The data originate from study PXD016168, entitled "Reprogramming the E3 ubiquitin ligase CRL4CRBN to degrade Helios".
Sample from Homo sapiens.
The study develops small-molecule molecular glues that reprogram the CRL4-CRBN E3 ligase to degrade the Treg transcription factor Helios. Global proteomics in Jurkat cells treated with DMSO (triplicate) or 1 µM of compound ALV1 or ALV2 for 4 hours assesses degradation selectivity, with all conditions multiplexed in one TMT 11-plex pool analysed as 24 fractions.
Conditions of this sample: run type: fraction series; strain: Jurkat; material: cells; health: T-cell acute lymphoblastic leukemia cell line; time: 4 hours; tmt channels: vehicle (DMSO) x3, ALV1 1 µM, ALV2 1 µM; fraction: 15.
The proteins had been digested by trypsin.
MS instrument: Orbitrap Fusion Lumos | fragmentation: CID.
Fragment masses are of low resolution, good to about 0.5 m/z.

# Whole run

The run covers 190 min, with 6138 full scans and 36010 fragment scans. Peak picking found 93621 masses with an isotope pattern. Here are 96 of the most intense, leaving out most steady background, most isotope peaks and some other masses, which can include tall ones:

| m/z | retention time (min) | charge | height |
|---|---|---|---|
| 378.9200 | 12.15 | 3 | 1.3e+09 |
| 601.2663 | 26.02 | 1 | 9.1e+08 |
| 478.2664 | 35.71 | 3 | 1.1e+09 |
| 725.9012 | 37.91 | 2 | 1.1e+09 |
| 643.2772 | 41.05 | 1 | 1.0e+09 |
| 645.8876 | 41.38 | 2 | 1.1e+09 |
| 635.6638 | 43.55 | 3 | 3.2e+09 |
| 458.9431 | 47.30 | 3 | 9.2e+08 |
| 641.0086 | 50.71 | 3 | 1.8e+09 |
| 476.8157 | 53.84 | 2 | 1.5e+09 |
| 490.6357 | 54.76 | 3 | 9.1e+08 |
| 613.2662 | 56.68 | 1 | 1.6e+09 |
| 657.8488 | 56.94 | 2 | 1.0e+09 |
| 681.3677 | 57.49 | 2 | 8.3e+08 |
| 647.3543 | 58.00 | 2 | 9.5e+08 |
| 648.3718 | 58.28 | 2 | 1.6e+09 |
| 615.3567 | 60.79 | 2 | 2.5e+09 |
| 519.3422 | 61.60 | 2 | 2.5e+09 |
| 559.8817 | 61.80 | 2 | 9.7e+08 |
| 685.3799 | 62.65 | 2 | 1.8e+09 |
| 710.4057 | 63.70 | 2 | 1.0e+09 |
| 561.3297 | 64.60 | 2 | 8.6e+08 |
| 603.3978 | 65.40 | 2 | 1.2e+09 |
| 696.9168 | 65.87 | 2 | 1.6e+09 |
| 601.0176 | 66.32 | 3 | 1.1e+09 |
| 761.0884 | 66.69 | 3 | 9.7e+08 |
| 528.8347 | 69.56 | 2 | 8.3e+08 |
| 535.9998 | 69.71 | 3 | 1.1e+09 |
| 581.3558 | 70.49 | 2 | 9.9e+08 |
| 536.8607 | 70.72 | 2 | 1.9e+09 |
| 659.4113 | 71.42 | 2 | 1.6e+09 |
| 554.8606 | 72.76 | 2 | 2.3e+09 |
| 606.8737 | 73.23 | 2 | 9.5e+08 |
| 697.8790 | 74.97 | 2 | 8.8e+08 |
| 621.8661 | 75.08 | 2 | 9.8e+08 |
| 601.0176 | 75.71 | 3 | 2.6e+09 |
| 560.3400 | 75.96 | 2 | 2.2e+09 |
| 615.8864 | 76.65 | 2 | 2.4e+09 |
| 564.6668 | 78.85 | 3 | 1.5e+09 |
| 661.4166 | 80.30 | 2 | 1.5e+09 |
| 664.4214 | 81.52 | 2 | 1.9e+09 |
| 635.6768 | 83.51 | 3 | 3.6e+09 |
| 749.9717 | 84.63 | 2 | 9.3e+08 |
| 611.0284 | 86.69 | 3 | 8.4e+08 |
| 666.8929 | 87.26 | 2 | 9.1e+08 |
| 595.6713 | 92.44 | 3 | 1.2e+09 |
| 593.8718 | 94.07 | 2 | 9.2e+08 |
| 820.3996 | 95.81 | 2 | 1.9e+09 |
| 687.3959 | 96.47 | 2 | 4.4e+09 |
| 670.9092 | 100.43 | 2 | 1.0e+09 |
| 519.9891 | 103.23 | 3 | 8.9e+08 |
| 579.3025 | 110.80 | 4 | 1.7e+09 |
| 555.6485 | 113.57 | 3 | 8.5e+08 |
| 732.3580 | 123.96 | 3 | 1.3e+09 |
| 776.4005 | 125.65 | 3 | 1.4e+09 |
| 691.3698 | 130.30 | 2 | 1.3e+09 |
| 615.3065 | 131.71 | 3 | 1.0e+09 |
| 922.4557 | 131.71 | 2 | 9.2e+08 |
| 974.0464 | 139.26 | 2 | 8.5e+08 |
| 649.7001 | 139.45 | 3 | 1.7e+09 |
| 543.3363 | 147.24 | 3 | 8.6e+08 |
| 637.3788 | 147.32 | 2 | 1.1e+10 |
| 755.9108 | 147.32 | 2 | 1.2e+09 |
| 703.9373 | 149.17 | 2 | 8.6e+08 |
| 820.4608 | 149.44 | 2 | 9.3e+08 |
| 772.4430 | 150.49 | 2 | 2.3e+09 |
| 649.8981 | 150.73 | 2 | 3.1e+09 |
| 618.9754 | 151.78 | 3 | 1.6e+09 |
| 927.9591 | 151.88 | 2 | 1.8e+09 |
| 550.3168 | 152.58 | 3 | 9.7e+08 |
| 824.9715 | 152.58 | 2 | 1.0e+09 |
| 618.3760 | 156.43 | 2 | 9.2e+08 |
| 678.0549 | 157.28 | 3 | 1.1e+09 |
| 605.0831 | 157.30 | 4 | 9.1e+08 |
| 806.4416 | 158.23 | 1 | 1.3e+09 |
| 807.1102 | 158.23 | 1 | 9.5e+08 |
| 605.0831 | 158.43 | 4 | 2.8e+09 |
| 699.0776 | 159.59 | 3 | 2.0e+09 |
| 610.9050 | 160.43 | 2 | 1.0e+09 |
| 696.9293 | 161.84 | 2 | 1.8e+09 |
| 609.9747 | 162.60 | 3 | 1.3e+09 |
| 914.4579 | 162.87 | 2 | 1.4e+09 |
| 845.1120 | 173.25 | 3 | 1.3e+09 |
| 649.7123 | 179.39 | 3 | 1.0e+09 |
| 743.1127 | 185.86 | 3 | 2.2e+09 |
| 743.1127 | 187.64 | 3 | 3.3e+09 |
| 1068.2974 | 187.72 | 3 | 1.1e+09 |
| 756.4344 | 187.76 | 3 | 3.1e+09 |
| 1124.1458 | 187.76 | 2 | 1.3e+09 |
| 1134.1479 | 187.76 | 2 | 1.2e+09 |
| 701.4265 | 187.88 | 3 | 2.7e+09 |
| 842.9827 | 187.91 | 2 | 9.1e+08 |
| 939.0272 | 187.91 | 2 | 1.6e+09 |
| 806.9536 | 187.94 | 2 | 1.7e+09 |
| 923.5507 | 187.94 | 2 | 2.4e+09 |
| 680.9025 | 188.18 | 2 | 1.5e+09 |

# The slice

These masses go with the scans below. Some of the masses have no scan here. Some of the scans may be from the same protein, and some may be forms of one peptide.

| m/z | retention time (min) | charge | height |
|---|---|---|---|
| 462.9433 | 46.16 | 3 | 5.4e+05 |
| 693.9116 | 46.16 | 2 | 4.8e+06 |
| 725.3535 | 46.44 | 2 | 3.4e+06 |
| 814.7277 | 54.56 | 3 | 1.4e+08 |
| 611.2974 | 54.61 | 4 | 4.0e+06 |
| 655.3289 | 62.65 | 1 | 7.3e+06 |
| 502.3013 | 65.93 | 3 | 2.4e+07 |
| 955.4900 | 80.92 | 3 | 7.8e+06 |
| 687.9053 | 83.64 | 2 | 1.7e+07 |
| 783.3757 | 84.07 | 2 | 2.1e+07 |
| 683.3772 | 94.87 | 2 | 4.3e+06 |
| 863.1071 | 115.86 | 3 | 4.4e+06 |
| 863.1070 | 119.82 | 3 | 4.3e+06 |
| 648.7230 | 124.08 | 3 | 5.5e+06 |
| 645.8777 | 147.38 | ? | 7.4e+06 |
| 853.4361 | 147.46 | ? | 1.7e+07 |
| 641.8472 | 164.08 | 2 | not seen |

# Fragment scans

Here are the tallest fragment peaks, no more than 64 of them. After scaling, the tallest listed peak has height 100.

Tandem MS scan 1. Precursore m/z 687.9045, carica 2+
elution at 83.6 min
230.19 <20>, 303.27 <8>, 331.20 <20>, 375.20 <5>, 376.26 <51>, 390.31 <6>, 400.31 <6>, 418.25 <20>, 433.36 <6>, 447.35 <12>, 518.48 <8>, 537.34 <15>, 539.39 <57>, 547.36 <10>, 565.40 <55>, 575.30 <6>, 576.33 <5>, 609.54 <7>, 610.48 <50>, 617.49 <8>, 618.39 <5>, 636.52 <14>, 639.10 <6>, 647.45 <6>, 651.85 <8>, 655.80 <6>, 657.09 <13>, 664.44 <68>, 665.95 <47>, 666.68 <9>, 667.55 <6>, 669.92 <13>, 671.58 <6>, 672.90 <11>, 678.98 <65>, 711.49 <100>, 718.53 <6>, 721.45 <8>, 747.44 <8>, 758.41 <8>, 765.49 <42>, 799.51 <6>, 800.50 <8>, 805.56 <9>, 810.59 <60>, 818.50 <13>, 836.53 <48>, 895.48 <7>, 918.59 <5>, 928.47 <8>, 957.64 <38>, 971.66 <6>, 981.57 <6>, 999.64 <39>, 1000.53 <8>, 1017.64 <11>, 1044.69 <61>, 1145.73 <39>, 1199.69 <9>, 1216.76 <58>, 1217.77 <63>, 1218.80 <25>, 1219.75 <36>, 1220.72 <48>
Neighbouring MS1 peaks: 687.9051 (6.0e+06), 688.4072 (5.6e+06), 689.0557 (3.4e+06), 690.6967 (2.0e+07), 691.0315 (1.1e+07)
Top hit: [+229.1629]-TSFVTAYK[+229.1629]
P(correct): 0.99
Source protein: Dedicator of cytokinesis protein 2 (DOCK2, Q92608)
What each peak is:
  303.27 a1
  331.20 b1
  376.26 y1
  390.31 a2
  400.31 b2-H2O
  418.25 b2
  537.34 a3
  539.39 y2
  547.36 b3-H2O
  565.40 b3
  610.48 y3
  636.52 a4
  647.45 b4-NH3
  664.44 b4
  678.98 precursor-H2O++
  711.49 y4
  747.44 b5-H2O
  765.49 b5
  810.59 y5
  818.50 b6-H2O
  836.53 b6
  957.64 y6
  971.66 a7
  981.57 b7-H2O
  999.64 b7
  1000.53 b7 13C
  1044.69 y7

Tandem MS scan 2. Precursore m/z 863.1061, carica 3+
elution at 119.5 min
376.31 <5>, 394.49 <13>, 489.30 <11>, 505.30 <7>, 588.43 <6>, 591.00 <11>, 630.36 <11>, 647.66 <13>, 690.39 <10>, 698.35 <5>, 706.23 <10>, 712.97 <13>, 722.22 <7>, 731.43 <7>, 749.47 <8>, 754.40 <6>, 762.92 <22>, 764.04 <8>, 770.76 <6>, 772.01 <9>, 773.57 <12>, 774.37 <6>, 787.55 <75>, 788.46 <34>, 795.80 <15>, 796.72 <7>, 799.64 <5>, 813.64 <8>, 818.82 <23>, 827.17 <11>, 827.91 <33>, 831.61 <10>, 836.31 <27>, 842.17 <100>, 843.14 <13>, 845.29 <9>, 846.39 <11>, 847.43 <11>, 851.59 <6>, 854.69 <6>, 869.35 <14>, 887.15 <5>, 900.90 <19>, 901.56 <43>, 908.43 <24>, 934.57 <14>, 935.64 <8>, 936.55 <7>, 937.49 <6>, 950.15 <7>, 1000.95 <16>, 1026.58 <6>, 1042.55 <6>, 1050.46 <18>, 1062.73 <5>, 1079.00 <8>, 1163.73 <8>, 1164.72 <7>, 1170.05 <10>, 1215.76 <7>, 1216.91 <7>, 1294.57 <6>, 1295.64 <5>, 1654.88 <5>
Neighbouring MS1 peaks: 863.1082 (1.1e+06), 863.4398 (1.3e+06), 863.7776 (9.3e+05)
Top hit: [+229.1629]-REDFQM[+15.9949]QLMTQFPNAEK[+229.1629]
P(correct): 0.90
Runners-up: [+229.1629]-REDFQMQLM[+15.9949]TQFPNAEK[+229.1629] (0.05)
Positional isomers that this scan does not fully resolve.
Source protein: Dedicator of cytokinesis protein 2 (DOCK2, Q92608)
What each peak is (best match):
  376.31 y1
  394.49 y5++
  505.30 y2
  591.00 b7++
  630.36 b3
  647.66 b8++ or y9++
  690.39 y4
  712.97 b9++
  749.47 a4
  754.40 b10-H2O++
  787.55 y5
  788.46 y5 13C
  818.82 b11-H2O++ or b11-NH3++
  827.17 b11++
  842.17 y12++
  900.90 b12++
  934.57 y6
  935.64 y6 13C
  1062.73 y7
  1163.73 y8
  1164.72 y8 13C
  1294.57 y9
  1295.64 y9 13C

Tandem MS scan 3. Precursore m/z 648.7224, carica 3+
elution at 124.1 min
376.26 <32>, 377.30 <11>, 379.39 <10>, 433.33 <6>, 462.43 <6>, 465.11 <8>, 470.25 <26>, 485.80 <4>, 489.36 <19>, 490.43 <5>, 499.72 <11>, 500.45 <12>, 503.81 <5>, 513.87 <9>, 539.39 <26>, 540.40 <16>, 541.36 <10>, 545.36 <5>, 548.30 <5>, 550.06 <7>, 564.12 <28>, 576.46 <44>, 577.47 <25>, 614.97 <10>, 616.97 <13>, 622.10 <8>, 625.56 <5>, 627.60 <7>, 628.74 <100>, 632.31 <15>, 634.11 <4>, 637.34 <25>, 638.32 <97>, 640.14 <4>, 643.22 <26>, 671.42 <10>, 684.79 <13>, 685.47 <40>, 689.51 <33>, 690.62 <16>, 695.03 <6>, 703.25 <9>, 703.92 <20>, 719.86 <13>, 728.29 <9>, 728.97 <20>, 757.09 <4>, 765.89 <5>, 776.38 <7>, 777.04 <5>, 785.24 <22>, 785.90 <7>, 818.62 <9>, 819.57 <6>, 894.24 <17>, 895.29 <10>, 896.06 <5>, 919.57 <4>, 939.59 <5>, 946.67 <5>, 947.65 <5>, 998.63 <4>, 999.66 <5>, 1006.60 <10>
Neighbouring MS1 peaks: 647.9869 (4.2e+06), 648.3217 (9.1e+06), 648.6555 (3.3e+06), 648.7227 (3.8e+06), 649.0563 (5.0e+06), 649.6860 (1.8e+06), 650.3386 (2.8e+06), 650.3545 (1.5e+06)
Top hit: [+229.1629]-RLEELQQELSLK[+229.1629]
P(correct): 0.99
Source protein: Leucine-rich repeat-containing protein 45 (LRRC45, Q96CN5)
What each peak is:
  376.26 y1
  377.30 y1 13C
  379.39 b4++
  489.36 y2
  490.43 y2 13C
  499.72 b6++
  564.12 b7++
  576.46 y3
  628.74 b8++
  684.79 b9++
  689.51 y4
  690.62 y4 13C
  728.29 b10++
  785.24 b11++
  818.62 y5
  819.57 y5 13C
  946.67 y6
  998.63 b6

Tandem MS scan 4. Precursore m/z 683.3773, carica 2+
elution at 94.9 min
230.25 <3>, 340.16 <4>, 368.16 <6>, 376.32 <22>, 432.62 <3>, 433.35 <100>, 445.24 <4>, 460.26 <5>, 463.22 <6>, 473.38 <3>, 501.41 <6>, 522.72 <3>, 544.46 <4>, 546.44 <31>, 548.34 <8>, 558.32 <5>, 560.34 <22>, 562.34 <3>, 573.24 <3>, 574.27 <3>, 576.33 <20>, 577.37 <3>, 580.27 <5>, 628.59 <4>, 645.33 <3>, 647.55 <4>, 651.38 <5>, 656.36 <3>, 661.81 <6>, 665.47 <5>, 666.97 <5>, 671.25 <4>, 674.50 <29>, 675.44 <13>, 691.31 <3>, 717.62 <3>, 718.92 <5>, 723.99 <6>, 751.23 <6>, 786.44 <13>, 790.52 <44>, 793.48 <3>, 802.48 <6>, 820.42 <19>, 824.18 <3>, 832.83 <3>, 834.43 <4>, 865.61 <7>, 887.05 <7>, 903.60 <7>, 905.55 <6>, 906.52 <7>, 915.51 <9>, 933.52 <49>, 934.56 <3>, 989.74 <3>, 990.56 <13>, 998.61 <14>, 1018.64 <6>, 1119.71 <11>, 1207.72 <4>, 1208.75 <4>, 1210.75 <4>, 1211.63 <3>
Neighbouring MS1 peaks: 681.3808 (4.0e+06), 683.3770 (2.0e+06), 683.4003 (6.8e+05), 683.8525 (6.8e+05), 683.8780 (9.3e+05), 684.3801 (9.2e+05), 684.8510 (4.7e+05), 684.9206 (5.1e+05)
Top hit: FVTDIDELGK[+229.1629]
P(correct): 0.99
Source protein: Cyclin-dependent kinase 6 (CDK6, Q00534)
What each peak is:
  376.32 y1
  433.35 y2
  445.24 b4-H2O
  463.22 b4
  546.44 y3
  548.34 a5
  558.32 b5-H2O
  560.34 y8++
  576.33 b5
  577.37 b5 13C
  674.50 precursor-H2O++
  675.44 y4
  691.31 b6
  790.52 y5
  802.48 b7-H2O
  820.42 b7
  903.60 y6
  905.55 a8
  915.51 b8-H2O
  933.52 b8
  934.56 b8 13C
  990.56 b9
  1018.64 y7
  1119.71 y8

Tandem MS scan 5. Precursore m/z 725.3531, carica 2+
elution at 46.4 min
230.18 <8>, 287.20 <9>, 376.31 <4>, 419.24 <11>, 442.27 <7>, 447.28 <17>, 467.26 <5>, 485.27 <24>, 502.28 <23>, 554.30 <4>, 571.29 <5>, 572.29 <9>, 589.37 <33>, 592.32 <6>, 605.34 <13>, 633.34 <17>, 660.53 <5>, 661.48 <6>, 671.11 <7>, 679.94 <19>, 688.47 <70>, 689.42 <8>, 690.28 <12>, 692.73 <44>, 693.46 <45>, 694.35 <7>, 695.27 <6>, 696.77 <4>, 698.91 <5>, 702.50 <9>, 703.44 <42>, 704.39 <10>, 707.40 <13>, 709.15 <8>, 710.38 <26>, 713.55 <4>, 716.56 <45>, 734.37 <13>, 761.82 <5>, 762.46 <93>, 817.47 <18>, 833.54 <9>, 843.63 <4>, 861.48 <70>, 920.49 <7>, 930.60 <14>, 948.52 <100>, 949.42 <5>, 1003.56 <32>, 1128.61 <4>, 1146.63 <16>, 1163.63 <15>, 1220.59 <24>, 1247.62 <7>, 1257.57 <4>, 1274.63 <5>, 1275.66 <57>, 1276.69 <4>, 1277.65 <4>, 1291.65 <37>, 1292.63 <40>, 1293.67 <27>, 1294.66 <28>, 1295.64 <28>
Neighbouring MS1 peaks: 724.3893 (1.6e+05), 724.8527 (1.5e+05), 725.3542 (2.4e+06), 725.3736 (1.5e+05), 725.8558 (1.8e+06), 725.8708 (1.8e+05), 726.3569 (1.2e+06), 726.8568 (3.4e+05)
Top hit: [+229.1629]-GC[+57.0215]WEVSPTER
P(correct): 0.99
Source protein: Abnormal spindle-like microcephaly-associated protein (ASPM, Q8IZT6)
What each peak is:
  287.20 b1 or y2-NH3
  419.24 a2
  447.28 b2
  485.27 y4-NH3
  502.28 y4 or y8++
  571.29 y5-H2O
  572.29 y5-NH3
  589.37 y5
  605.34 a3
  633.34 b3
  688.47 y6
  689.42 y6 13C
  716.56 precursor-H2O++
  734.37 a4
  762.46 b4
  817.47 y7
  861.48 b5
  920.49 a6
  930.60 b6-H2O
  948.52 b6
  949.42 b6 13C
  1003.56 y8
  1128.61 b8-H2O
  1146.63 b8
  1163.63 y9
  1247.62 a9
  1257.57 b9-H2O
  1275.66 b9
  1276.69 b9 13C

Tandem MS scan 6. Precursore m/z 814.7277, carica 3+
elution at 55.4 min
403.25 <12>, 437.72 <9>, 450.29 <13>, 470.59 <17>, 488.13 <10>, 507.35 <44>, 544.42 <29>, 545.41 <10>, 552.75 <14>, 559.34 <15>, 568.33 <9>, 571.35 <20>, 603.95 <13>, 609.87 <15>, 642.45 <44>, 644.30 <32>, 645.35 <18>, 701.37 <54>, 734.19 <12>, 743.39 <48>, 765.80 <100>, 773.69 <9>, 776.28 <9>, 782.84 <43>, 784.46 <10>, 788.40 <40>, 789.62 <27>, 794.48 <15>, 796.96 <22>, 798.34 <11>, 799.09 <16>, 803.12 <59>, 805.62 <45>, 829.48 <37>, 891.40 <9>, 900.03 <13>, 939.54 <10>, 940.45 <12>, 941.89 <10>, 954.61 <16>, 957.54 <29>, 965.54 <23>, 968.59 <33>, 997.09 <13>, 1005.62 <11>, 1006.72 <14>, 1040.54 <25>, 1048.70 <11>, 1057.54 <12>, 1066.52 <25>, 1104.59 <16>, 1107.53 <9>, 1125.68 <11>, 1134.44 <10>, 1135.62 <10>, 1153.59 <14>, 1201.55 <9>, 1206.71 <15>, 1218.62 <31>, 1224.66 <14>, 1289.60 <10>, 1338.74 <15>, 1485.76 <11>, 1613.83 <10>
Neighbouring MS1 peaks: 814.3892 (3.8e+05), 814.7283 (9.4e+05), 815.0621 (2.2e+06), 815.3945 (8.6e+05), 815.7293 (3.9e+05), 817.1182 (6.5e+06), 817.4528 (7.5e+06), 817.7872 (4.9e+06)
Top hit: [+229.1629]-VIEAYC[+57.0215]TSANFQQGHGSSTR
P(correct): 0.99
Source protein: Rho guanine nucleotide exchange factor 6 (ARHGEF6, Q15052)
What each peak is:
  450.29 y4
  507.35 y5
  552.75 y10++
  571.35 b3
  609.87 y11++
  642.45 b4
  644.30 y6
  701.37 y7
  743.39 b11++
  805.62 b5
  829.48 y8
  900.03 b14++
  939.54 y9-H2O
  940.45 y9-NH3
  957.54 y9
  965.54 b6
  968.59 b15++
  997.09 b16++
  1040.54 b17++
  1048.70 y19-H2O++ or b7-H2O
  1057.54 y19++
  1066.52 b7
  1104.59 y10
  1125.68 a8 or b19-H2O++
  1134.44 b19++
  1135.62 b8-H2O
  1153.59 b8
  1201.55 y11-NH3
  1206.71 b9-H2O
  1218.62 y11
  1224.66 b9
  1289.60 y12
  1338.74 b10
  1485.76 b11
  1613.83 b12

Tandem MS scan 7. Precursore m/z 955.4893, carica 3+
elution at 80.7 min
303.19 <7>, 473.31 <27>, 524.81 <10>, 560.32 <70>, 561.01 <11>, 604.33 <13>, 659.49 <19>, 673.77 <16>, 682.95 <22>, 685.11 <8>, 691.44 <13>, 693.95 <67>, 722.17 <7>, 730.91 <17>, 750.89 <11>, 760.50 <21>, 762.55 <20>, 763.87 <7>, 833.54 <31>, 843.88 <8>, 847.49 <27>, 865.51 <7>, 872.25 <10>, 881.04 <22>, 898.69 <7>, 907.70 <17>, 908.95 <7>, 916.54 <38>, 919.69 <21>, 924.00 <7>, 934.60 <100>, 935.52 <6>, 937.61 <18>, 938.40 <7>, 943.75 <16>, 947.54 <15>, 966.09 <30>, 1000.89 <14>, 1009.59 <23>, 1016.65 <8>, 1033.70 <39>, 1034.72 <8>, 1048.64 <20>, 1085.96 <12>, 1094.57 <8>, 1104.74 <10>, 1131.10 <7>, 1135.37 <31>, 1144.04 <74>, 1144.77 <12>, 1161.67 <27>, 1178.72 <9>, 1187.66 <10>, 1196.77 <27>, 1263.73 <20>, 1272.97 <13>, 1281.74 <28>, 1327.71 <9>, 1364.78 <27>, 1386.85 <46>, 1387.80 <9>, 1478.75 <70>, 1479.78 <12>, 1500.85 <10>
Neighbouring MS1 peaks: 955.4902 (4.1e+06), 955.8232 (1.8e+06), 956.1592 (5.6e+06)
Top hit: [+229.1629]-SSSLSAANTSQTNPQGAVSSTVSGLQR
P(correct): 0.99
Source protein: Rho guanine nucleotide exchange factor 6 (ARHGEF6, Q15052)
What each peak is:
  303.19 y2
  473.31 y4 or b3-H2O
  524.81 b9++
  560.32 y5
  604.33 b4
  659.49 y6
  682.95 b12++
  685.11 y14-H2O++
  691.44 b5
  693.95 y14++
  730.91 b13-H2O++
  750.89 y15++
  760.50 y7
  762.55 b6
  833.54 b7
  847.49 y8
  865.51 y17++
  872.25 b16-H2O++
  881.04 b16++
  907.70 b17-H2O++
  908.95 y18++
  916.54 b17++
  934.60 y9
  935.52 y9 13C
  947.54 b8
  966.09 b18++
  1009.59 b19++
  1016.65 y20++ or y10-NH3
  1033.70 y10
  1034.72 y10 13C
  1048.64 b9
  1094.57 b21-H2O++
  1104.74 y11
  1131.10 y23++
  1144.04 b22-H2O++
  1161.67 y12
  1178.72 y24-H2O++
  1187.66 y24++ or b23-H2O++
  1196.77 b23++
  1263.73 b11
  1281.74 b25++
  1364.78 b12
  1386.85 y14
  1387.80 y14 13C
  1478.75 b13
  1479.78 b13 13C
  1500.85 y15

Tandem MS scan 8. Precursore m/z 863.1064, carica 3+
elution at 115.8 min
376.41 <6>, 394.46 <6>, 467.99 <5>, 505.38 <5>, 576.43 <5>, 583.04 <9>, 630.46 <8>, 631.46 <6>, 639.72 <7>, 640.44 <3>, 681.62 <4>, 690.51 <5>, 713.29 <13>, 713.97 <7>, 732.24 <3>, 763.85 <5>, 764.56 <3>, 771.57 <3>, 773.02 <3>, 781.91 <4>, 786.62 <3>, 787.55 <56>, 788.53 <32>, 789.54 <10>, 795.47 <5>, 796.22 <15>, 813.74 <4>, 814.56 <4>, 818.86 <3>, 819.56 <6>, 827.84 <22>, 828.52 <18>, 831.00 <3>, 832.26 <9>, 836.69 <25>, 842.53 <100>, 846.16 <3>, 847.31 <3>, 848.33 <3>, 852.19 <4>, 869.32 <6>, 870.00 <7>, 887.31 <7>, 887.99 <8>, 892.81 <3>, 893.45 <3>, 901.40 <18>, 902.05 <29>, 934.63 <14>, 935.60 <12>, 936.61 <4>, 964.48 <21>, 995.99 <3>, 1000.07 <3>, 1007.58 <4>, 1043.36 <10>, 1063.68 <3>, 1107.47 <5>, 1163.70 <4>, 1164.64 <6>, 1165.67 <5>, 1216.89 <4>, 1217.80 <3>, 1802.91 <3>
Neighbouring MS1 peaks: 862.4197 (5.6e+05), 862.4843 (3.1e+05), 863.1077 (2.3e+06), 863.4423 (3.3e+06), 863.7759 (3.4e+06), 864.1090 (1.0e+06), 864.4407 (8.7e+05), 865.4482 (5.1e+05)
The same precursor as scan 2, but 4 min earlier. A modification may sit on another residue here, which would move the fragments between the two sites. Recurring here: that scan's b12++, y1, y2, y4, y5, y5++, y6 and y8.
Top hit: [+229.1629]-REDFQMQLM[+15.9949]TQFPNAEK[+229.1629]
P(correct): 0.98
Source protein: Dedicator of cytokinesis protein 2 (DOCK2, Q92608)
What each peak is:
  376.41 y1
  394.46 y5++
  467.99 y6++
  505.38 y2
  576.43 y3
  630.46 b3
  639.72 b8++
  690.51 y4
  713.29 b9++
  787.55 y5
  788.53 y5 13C
  827.84 b11++
  901.40 b12++
  934.63 y6
  1163.70 y8
  1164.64 b7
  1165.67 b7 13C

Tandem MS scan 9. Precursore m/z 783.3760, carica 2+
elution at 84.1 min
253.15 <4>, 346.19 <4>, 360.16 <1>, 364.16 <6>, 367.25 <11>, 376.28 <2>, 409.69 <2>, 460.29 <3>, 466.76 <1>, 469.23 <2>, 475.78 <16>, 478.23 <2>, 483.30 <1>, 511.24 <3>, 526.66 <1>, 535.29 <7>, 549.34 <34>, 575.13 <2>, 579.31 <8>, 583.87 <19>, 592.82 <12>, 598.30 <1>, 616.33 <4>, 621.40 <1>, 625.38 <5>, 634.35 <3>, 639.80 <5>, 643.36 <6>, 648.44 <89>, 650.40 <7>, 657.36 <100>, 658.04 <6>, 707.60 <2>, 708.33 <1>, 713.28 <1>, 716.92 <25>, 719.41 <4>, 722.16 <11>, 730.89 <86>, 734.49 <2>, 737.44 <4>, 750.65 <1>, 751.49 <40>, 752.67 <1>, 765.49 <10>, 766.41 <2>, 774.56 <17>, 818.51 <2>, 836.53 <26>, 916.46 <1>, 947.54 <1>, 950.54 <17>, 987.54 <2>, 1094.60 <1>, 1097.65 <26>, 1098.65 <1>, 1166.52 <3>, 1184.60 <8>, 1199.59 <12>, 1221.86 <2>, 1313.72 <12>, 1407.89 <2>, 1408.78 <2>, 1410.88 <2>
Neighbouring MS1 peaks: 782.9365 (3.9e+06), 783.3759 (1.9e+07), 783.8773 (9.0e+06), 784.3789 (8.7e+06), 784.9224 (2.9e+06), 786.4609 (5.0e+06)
Top hit: [+229.1629]-HPDASVNFSEFS
P(correct): 0.99
Source protein: High mobility group protein B1 (HMGB1, P09429)
What each peak is:
  253.15 y2
  364.16 y3-H2O
  367.25 b1
  469.23 y4
  475.78 b7++
  549.34 b8++
  579.31 b3
  583.87 b9-H2O++
  592.82 b9++
  616.33 y5
  648.44 b10-H2O++
  650.40 b4
  657.36 b10++
  719.41 b5-H2O
  730.89 b11++
  737.44 b5
  774.56 precursor-H2O++
  818.51 b6-H2O
  836.53 b6
  950.54 b7
  1097.65 b8
  1098.65 b8 13C
  1166.52 b9-H2O
  1184.60 b9
  1199.59 y11
  1313.72 b10

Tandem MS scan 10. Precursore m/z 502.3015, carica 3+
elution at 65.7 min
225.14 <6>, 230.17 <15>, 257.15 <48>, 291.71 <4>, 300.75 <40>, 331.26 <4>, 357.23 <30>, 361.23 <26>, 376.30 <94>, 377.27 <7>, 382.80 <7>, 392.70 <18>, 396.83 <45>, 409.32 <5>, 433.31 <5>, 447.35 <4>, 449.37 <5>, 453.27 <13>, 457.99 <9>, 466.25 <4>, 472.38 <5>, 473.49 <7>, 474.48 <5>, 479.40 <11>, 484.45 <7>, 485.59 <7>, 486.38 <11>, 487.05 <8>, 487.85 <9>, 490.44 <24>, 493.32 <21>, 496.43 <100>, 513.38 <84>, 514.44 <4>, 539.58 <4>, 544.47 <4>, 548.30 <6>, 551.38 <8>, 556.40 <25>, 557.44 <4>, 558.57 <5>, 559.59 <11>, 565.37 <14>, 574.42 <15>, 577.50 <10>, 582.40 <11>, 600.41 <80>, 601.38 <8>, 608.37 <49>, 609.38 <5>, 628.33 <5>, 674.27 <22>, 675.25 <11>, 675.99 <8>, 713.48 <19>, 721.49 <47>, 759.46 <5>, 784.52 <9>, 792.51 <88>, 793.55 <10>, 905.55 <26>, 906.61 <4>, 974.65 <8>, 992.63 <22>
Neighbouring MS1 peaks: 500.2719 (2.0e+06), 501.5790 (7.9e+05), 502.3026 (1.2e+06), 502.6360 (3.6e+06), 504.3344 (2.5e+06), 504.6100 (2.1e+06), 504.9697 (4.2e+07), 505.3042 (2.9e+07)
Top hit: [+229.1629]-GSSFIALSHK[+229.1629]
P(correct): 0.99
Source protein: HAUS augmin-like complex subunit 5 (HAUS5, O94927)
What each peak is:
  257.15 y2++
  300.75 y3++
  357.23 y4++
  361.23 b5++
  376.30 y1
  377.27 y1 13C
  392.70 y5++
  396.83 b6++
  433.31 a3
  449.37 y6++
  453.27 b7++
  487.85 b8-H2O++
  496.43 precursor-H2O+++
  513.38 y2
  514.44 y2 13C
  556.40 b9-H2O++
  565.37 b9++
  582.40 y3-H2O
  600.41 y3
  601.38 y3 13C
  608.37 b4
  609.38 b4 13C
  713.48 y4
  721.49 b5
  784.52 y5
  792.51 b6
  793.55 b6 13C
  905.55 b7
  906.61 b7 13C
  974.65 b8-H2O
  992.63 b8

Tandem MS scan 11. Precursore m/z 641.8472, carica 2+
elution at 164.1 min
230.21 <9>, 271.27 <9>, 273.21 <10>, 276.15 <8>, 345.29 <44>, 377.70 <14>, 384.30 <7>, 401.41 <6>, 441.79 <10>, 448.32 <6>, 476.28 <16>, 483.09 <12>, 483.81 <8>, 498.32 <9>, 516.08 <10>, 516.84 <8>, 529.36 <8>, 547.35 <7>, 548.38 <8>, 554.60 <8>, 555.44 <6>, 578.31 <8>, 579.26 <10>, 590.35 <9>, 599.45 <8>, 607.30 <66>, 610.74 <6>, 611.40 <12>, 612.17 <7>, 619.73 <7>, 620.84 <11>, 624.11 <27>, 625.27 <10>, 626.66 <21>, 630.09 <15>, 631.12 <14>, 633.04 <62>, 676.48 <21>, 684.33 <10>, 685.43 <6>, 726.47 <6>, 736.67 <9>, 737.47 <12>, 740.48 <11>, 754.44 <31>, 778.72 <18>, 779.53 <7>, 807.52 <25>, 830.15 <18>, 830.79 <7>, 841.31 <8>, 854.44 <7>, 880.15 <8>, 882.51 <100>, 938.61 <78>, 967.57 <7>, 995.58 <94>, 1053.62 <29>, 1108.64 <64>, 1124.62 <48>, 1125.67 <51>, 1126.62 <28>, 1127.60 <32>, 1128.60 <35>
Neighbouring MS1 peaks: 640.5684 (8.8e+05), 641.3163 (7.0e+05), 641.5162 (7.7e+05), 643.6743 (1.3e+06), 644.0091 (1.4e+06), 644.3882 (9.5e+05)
Top hit: [+229.1629]-DMMFQLLR
P(correct): 0.99
Source protein: Cyclin-dependent kinase 6 (CDK6, Q00534)
What each peak is:
  271.27 y2-NH3
  345.29 b1
  384.30 y3-NH3
  401.41 y3
  448.32 a2
  476.28 b2
  529.36 y4
  579.26 a3
  590.35 b3-NH3
  607.30 b3
  633.04 precursor-H2O++
  676.48 y5
  726.47 a4
  754.44 b4
  807.52 y6
  854.44 a5
  882.51 b5
  938.61 y7
  967.57 a6
  995.58 b6
  1108.64 b7

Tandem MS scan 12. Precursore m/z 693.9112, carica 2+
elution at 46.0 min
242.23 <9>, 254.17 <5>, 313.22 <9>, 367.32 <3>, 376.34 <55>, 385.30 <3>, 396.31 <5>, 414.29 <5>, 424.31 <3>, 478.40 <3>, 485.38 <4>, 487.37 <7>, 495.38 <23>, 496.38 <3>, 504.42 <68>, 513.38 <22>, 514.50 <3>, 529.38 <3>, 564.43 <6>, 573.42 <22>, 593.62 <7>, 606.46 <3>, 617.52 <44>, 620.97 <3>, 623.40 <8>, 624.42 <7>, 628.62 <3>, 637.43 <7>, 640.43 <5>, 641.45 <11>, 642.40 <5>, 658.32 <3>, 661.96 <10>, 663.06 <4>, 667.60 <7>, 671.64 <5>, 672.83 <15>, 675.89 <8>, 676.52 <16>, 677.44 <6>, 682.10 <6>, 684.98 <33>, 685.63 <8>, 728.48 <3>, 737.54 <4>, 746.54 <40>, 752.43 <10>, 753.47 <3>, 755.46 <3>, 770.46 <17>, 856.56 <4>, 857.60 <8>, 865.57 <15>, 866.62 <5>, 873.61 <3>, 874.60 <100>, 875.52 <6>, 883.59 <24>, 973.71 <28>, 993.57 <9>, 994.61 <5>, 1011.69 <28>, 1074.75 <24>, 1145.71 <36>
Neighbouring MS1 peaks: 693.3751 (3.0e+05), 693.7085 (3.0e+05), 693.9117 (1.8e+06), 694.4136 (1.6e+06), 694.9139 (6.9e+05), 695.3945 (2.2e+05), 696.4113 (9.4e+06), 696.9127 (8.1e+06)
Top hit: LQATVQELQK[+229.1629]
P(correct): 0.99
Source protein: Coronin-1A (CORO1A, P31146)
What each peak is:
  242.23 b2
  313.22 b3
  376.34 y1
  396.31 b4-H2O
  414.29 b4
  485.38 a5
  495.38 b5-H2O
  504.42 y2
  513.38 b5
  514.50 b5 13C
  573.42 y8++
  617.52 y3
  623.40 b6-H2O
  637.43 y9++
  641.45 b6
  642.40 b6 13C
  684.98 precursor-H2O++
  728.48 y4-H2O
  746.54 y4
  752.43 b7-H2O
  770.46 b7
  856.56 y5-H2O
  857.60 y5-NH3
  865.57 b8-H2O
  874.60 y5
  875.52 y5 13C
  883.59 b8
  973.71 y6
  993.57 b9-H2O
  1011.69 b9
  1074.75 y7
  1145.71 y8

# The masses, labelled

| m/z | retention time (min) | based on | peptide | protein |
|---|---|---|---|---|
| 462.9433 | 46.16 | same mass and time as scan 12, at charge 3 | LQATVQELQK[+229.1629] | CORO1A |
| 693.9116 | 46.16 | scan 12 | LQATVQELQK[+229.1629] | CORO1A |
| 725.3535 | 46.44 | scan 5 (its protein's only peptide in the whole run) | [+229.1629]-GC[+57.0215]WEVSPTER | ASPM (rests on one peptide) |
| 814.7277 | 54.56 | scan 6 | [+229.1629]-VIEAYC[+57.0215]TSANFQQGHGSSTR | ARHGEF6 |
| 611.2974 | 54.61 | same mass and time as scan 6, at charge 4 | [+229.1629]-VIEAYC[+57.0215]TSANFQQGHGSSTR | ARHGEF6 |
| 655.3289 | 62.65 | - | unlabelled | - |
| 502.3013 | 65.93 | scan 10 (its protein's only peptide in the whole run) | [+229.1629]-GSSFIALSHK[+229.1629] | HAUS5 (rests on one peptide) |
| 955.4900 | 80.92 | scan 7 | [+229.1629]-SSSLSAANTSQTNPQGAVSSTVSGLQR | ARHGEF6 |
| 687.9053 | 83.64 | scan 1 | [+229.1629]-TSFVTAYK[+229.1629] | DOCK2 |
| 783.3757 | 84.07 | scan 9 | [+229.1629]-HPDASVNFSEFS | HMGB1 |
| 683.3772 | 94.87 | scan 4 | FVTDIDELGK[+229.1629] | CDK6 |
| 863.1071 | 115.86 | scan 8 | [+229.1629]-REDFQMQLM[+15.9949]TQFPNAEK[+229.1629] | DOCK2 |
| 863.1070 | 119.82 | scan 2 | [+229.1629]-REDFQM[+15.9949]QLMTQFPNAEK[+229.1629] (site uncertain) | DOCK2 |
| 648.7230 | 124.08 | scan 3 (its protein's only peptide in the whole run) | [+229.1629]-RLEELQQELSLK[+229.1629] | LRRC45 (rests on one peptide) |
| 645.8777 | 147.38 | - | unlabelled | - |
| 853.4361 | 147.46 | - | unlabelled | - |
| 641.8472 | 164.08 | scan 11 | [+229.1629]-DMMFQLLR | CDK6 |

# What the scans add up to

- Scans 1, 2 and 8: 2 peptides of Dedicator of cytokinesis protein 2 (DOCK2, Q92608). These scans cover residues 1371-1387 and 1467-1474 of its 1830 residues.
- Scans 4 and 11: 2 peptides of Cyclin-dependent kinase 6 (CDK6, Q00534). These scans cover residues 124-131 and 265-274 of its 326 residues.
- Scans 6 and 7: 2 peptides of Rho guanine nucleotide exchange factor 6 (ARHGEF6, Q15052). These scans cover residues 122-148 and 662-681 of its 776 residues.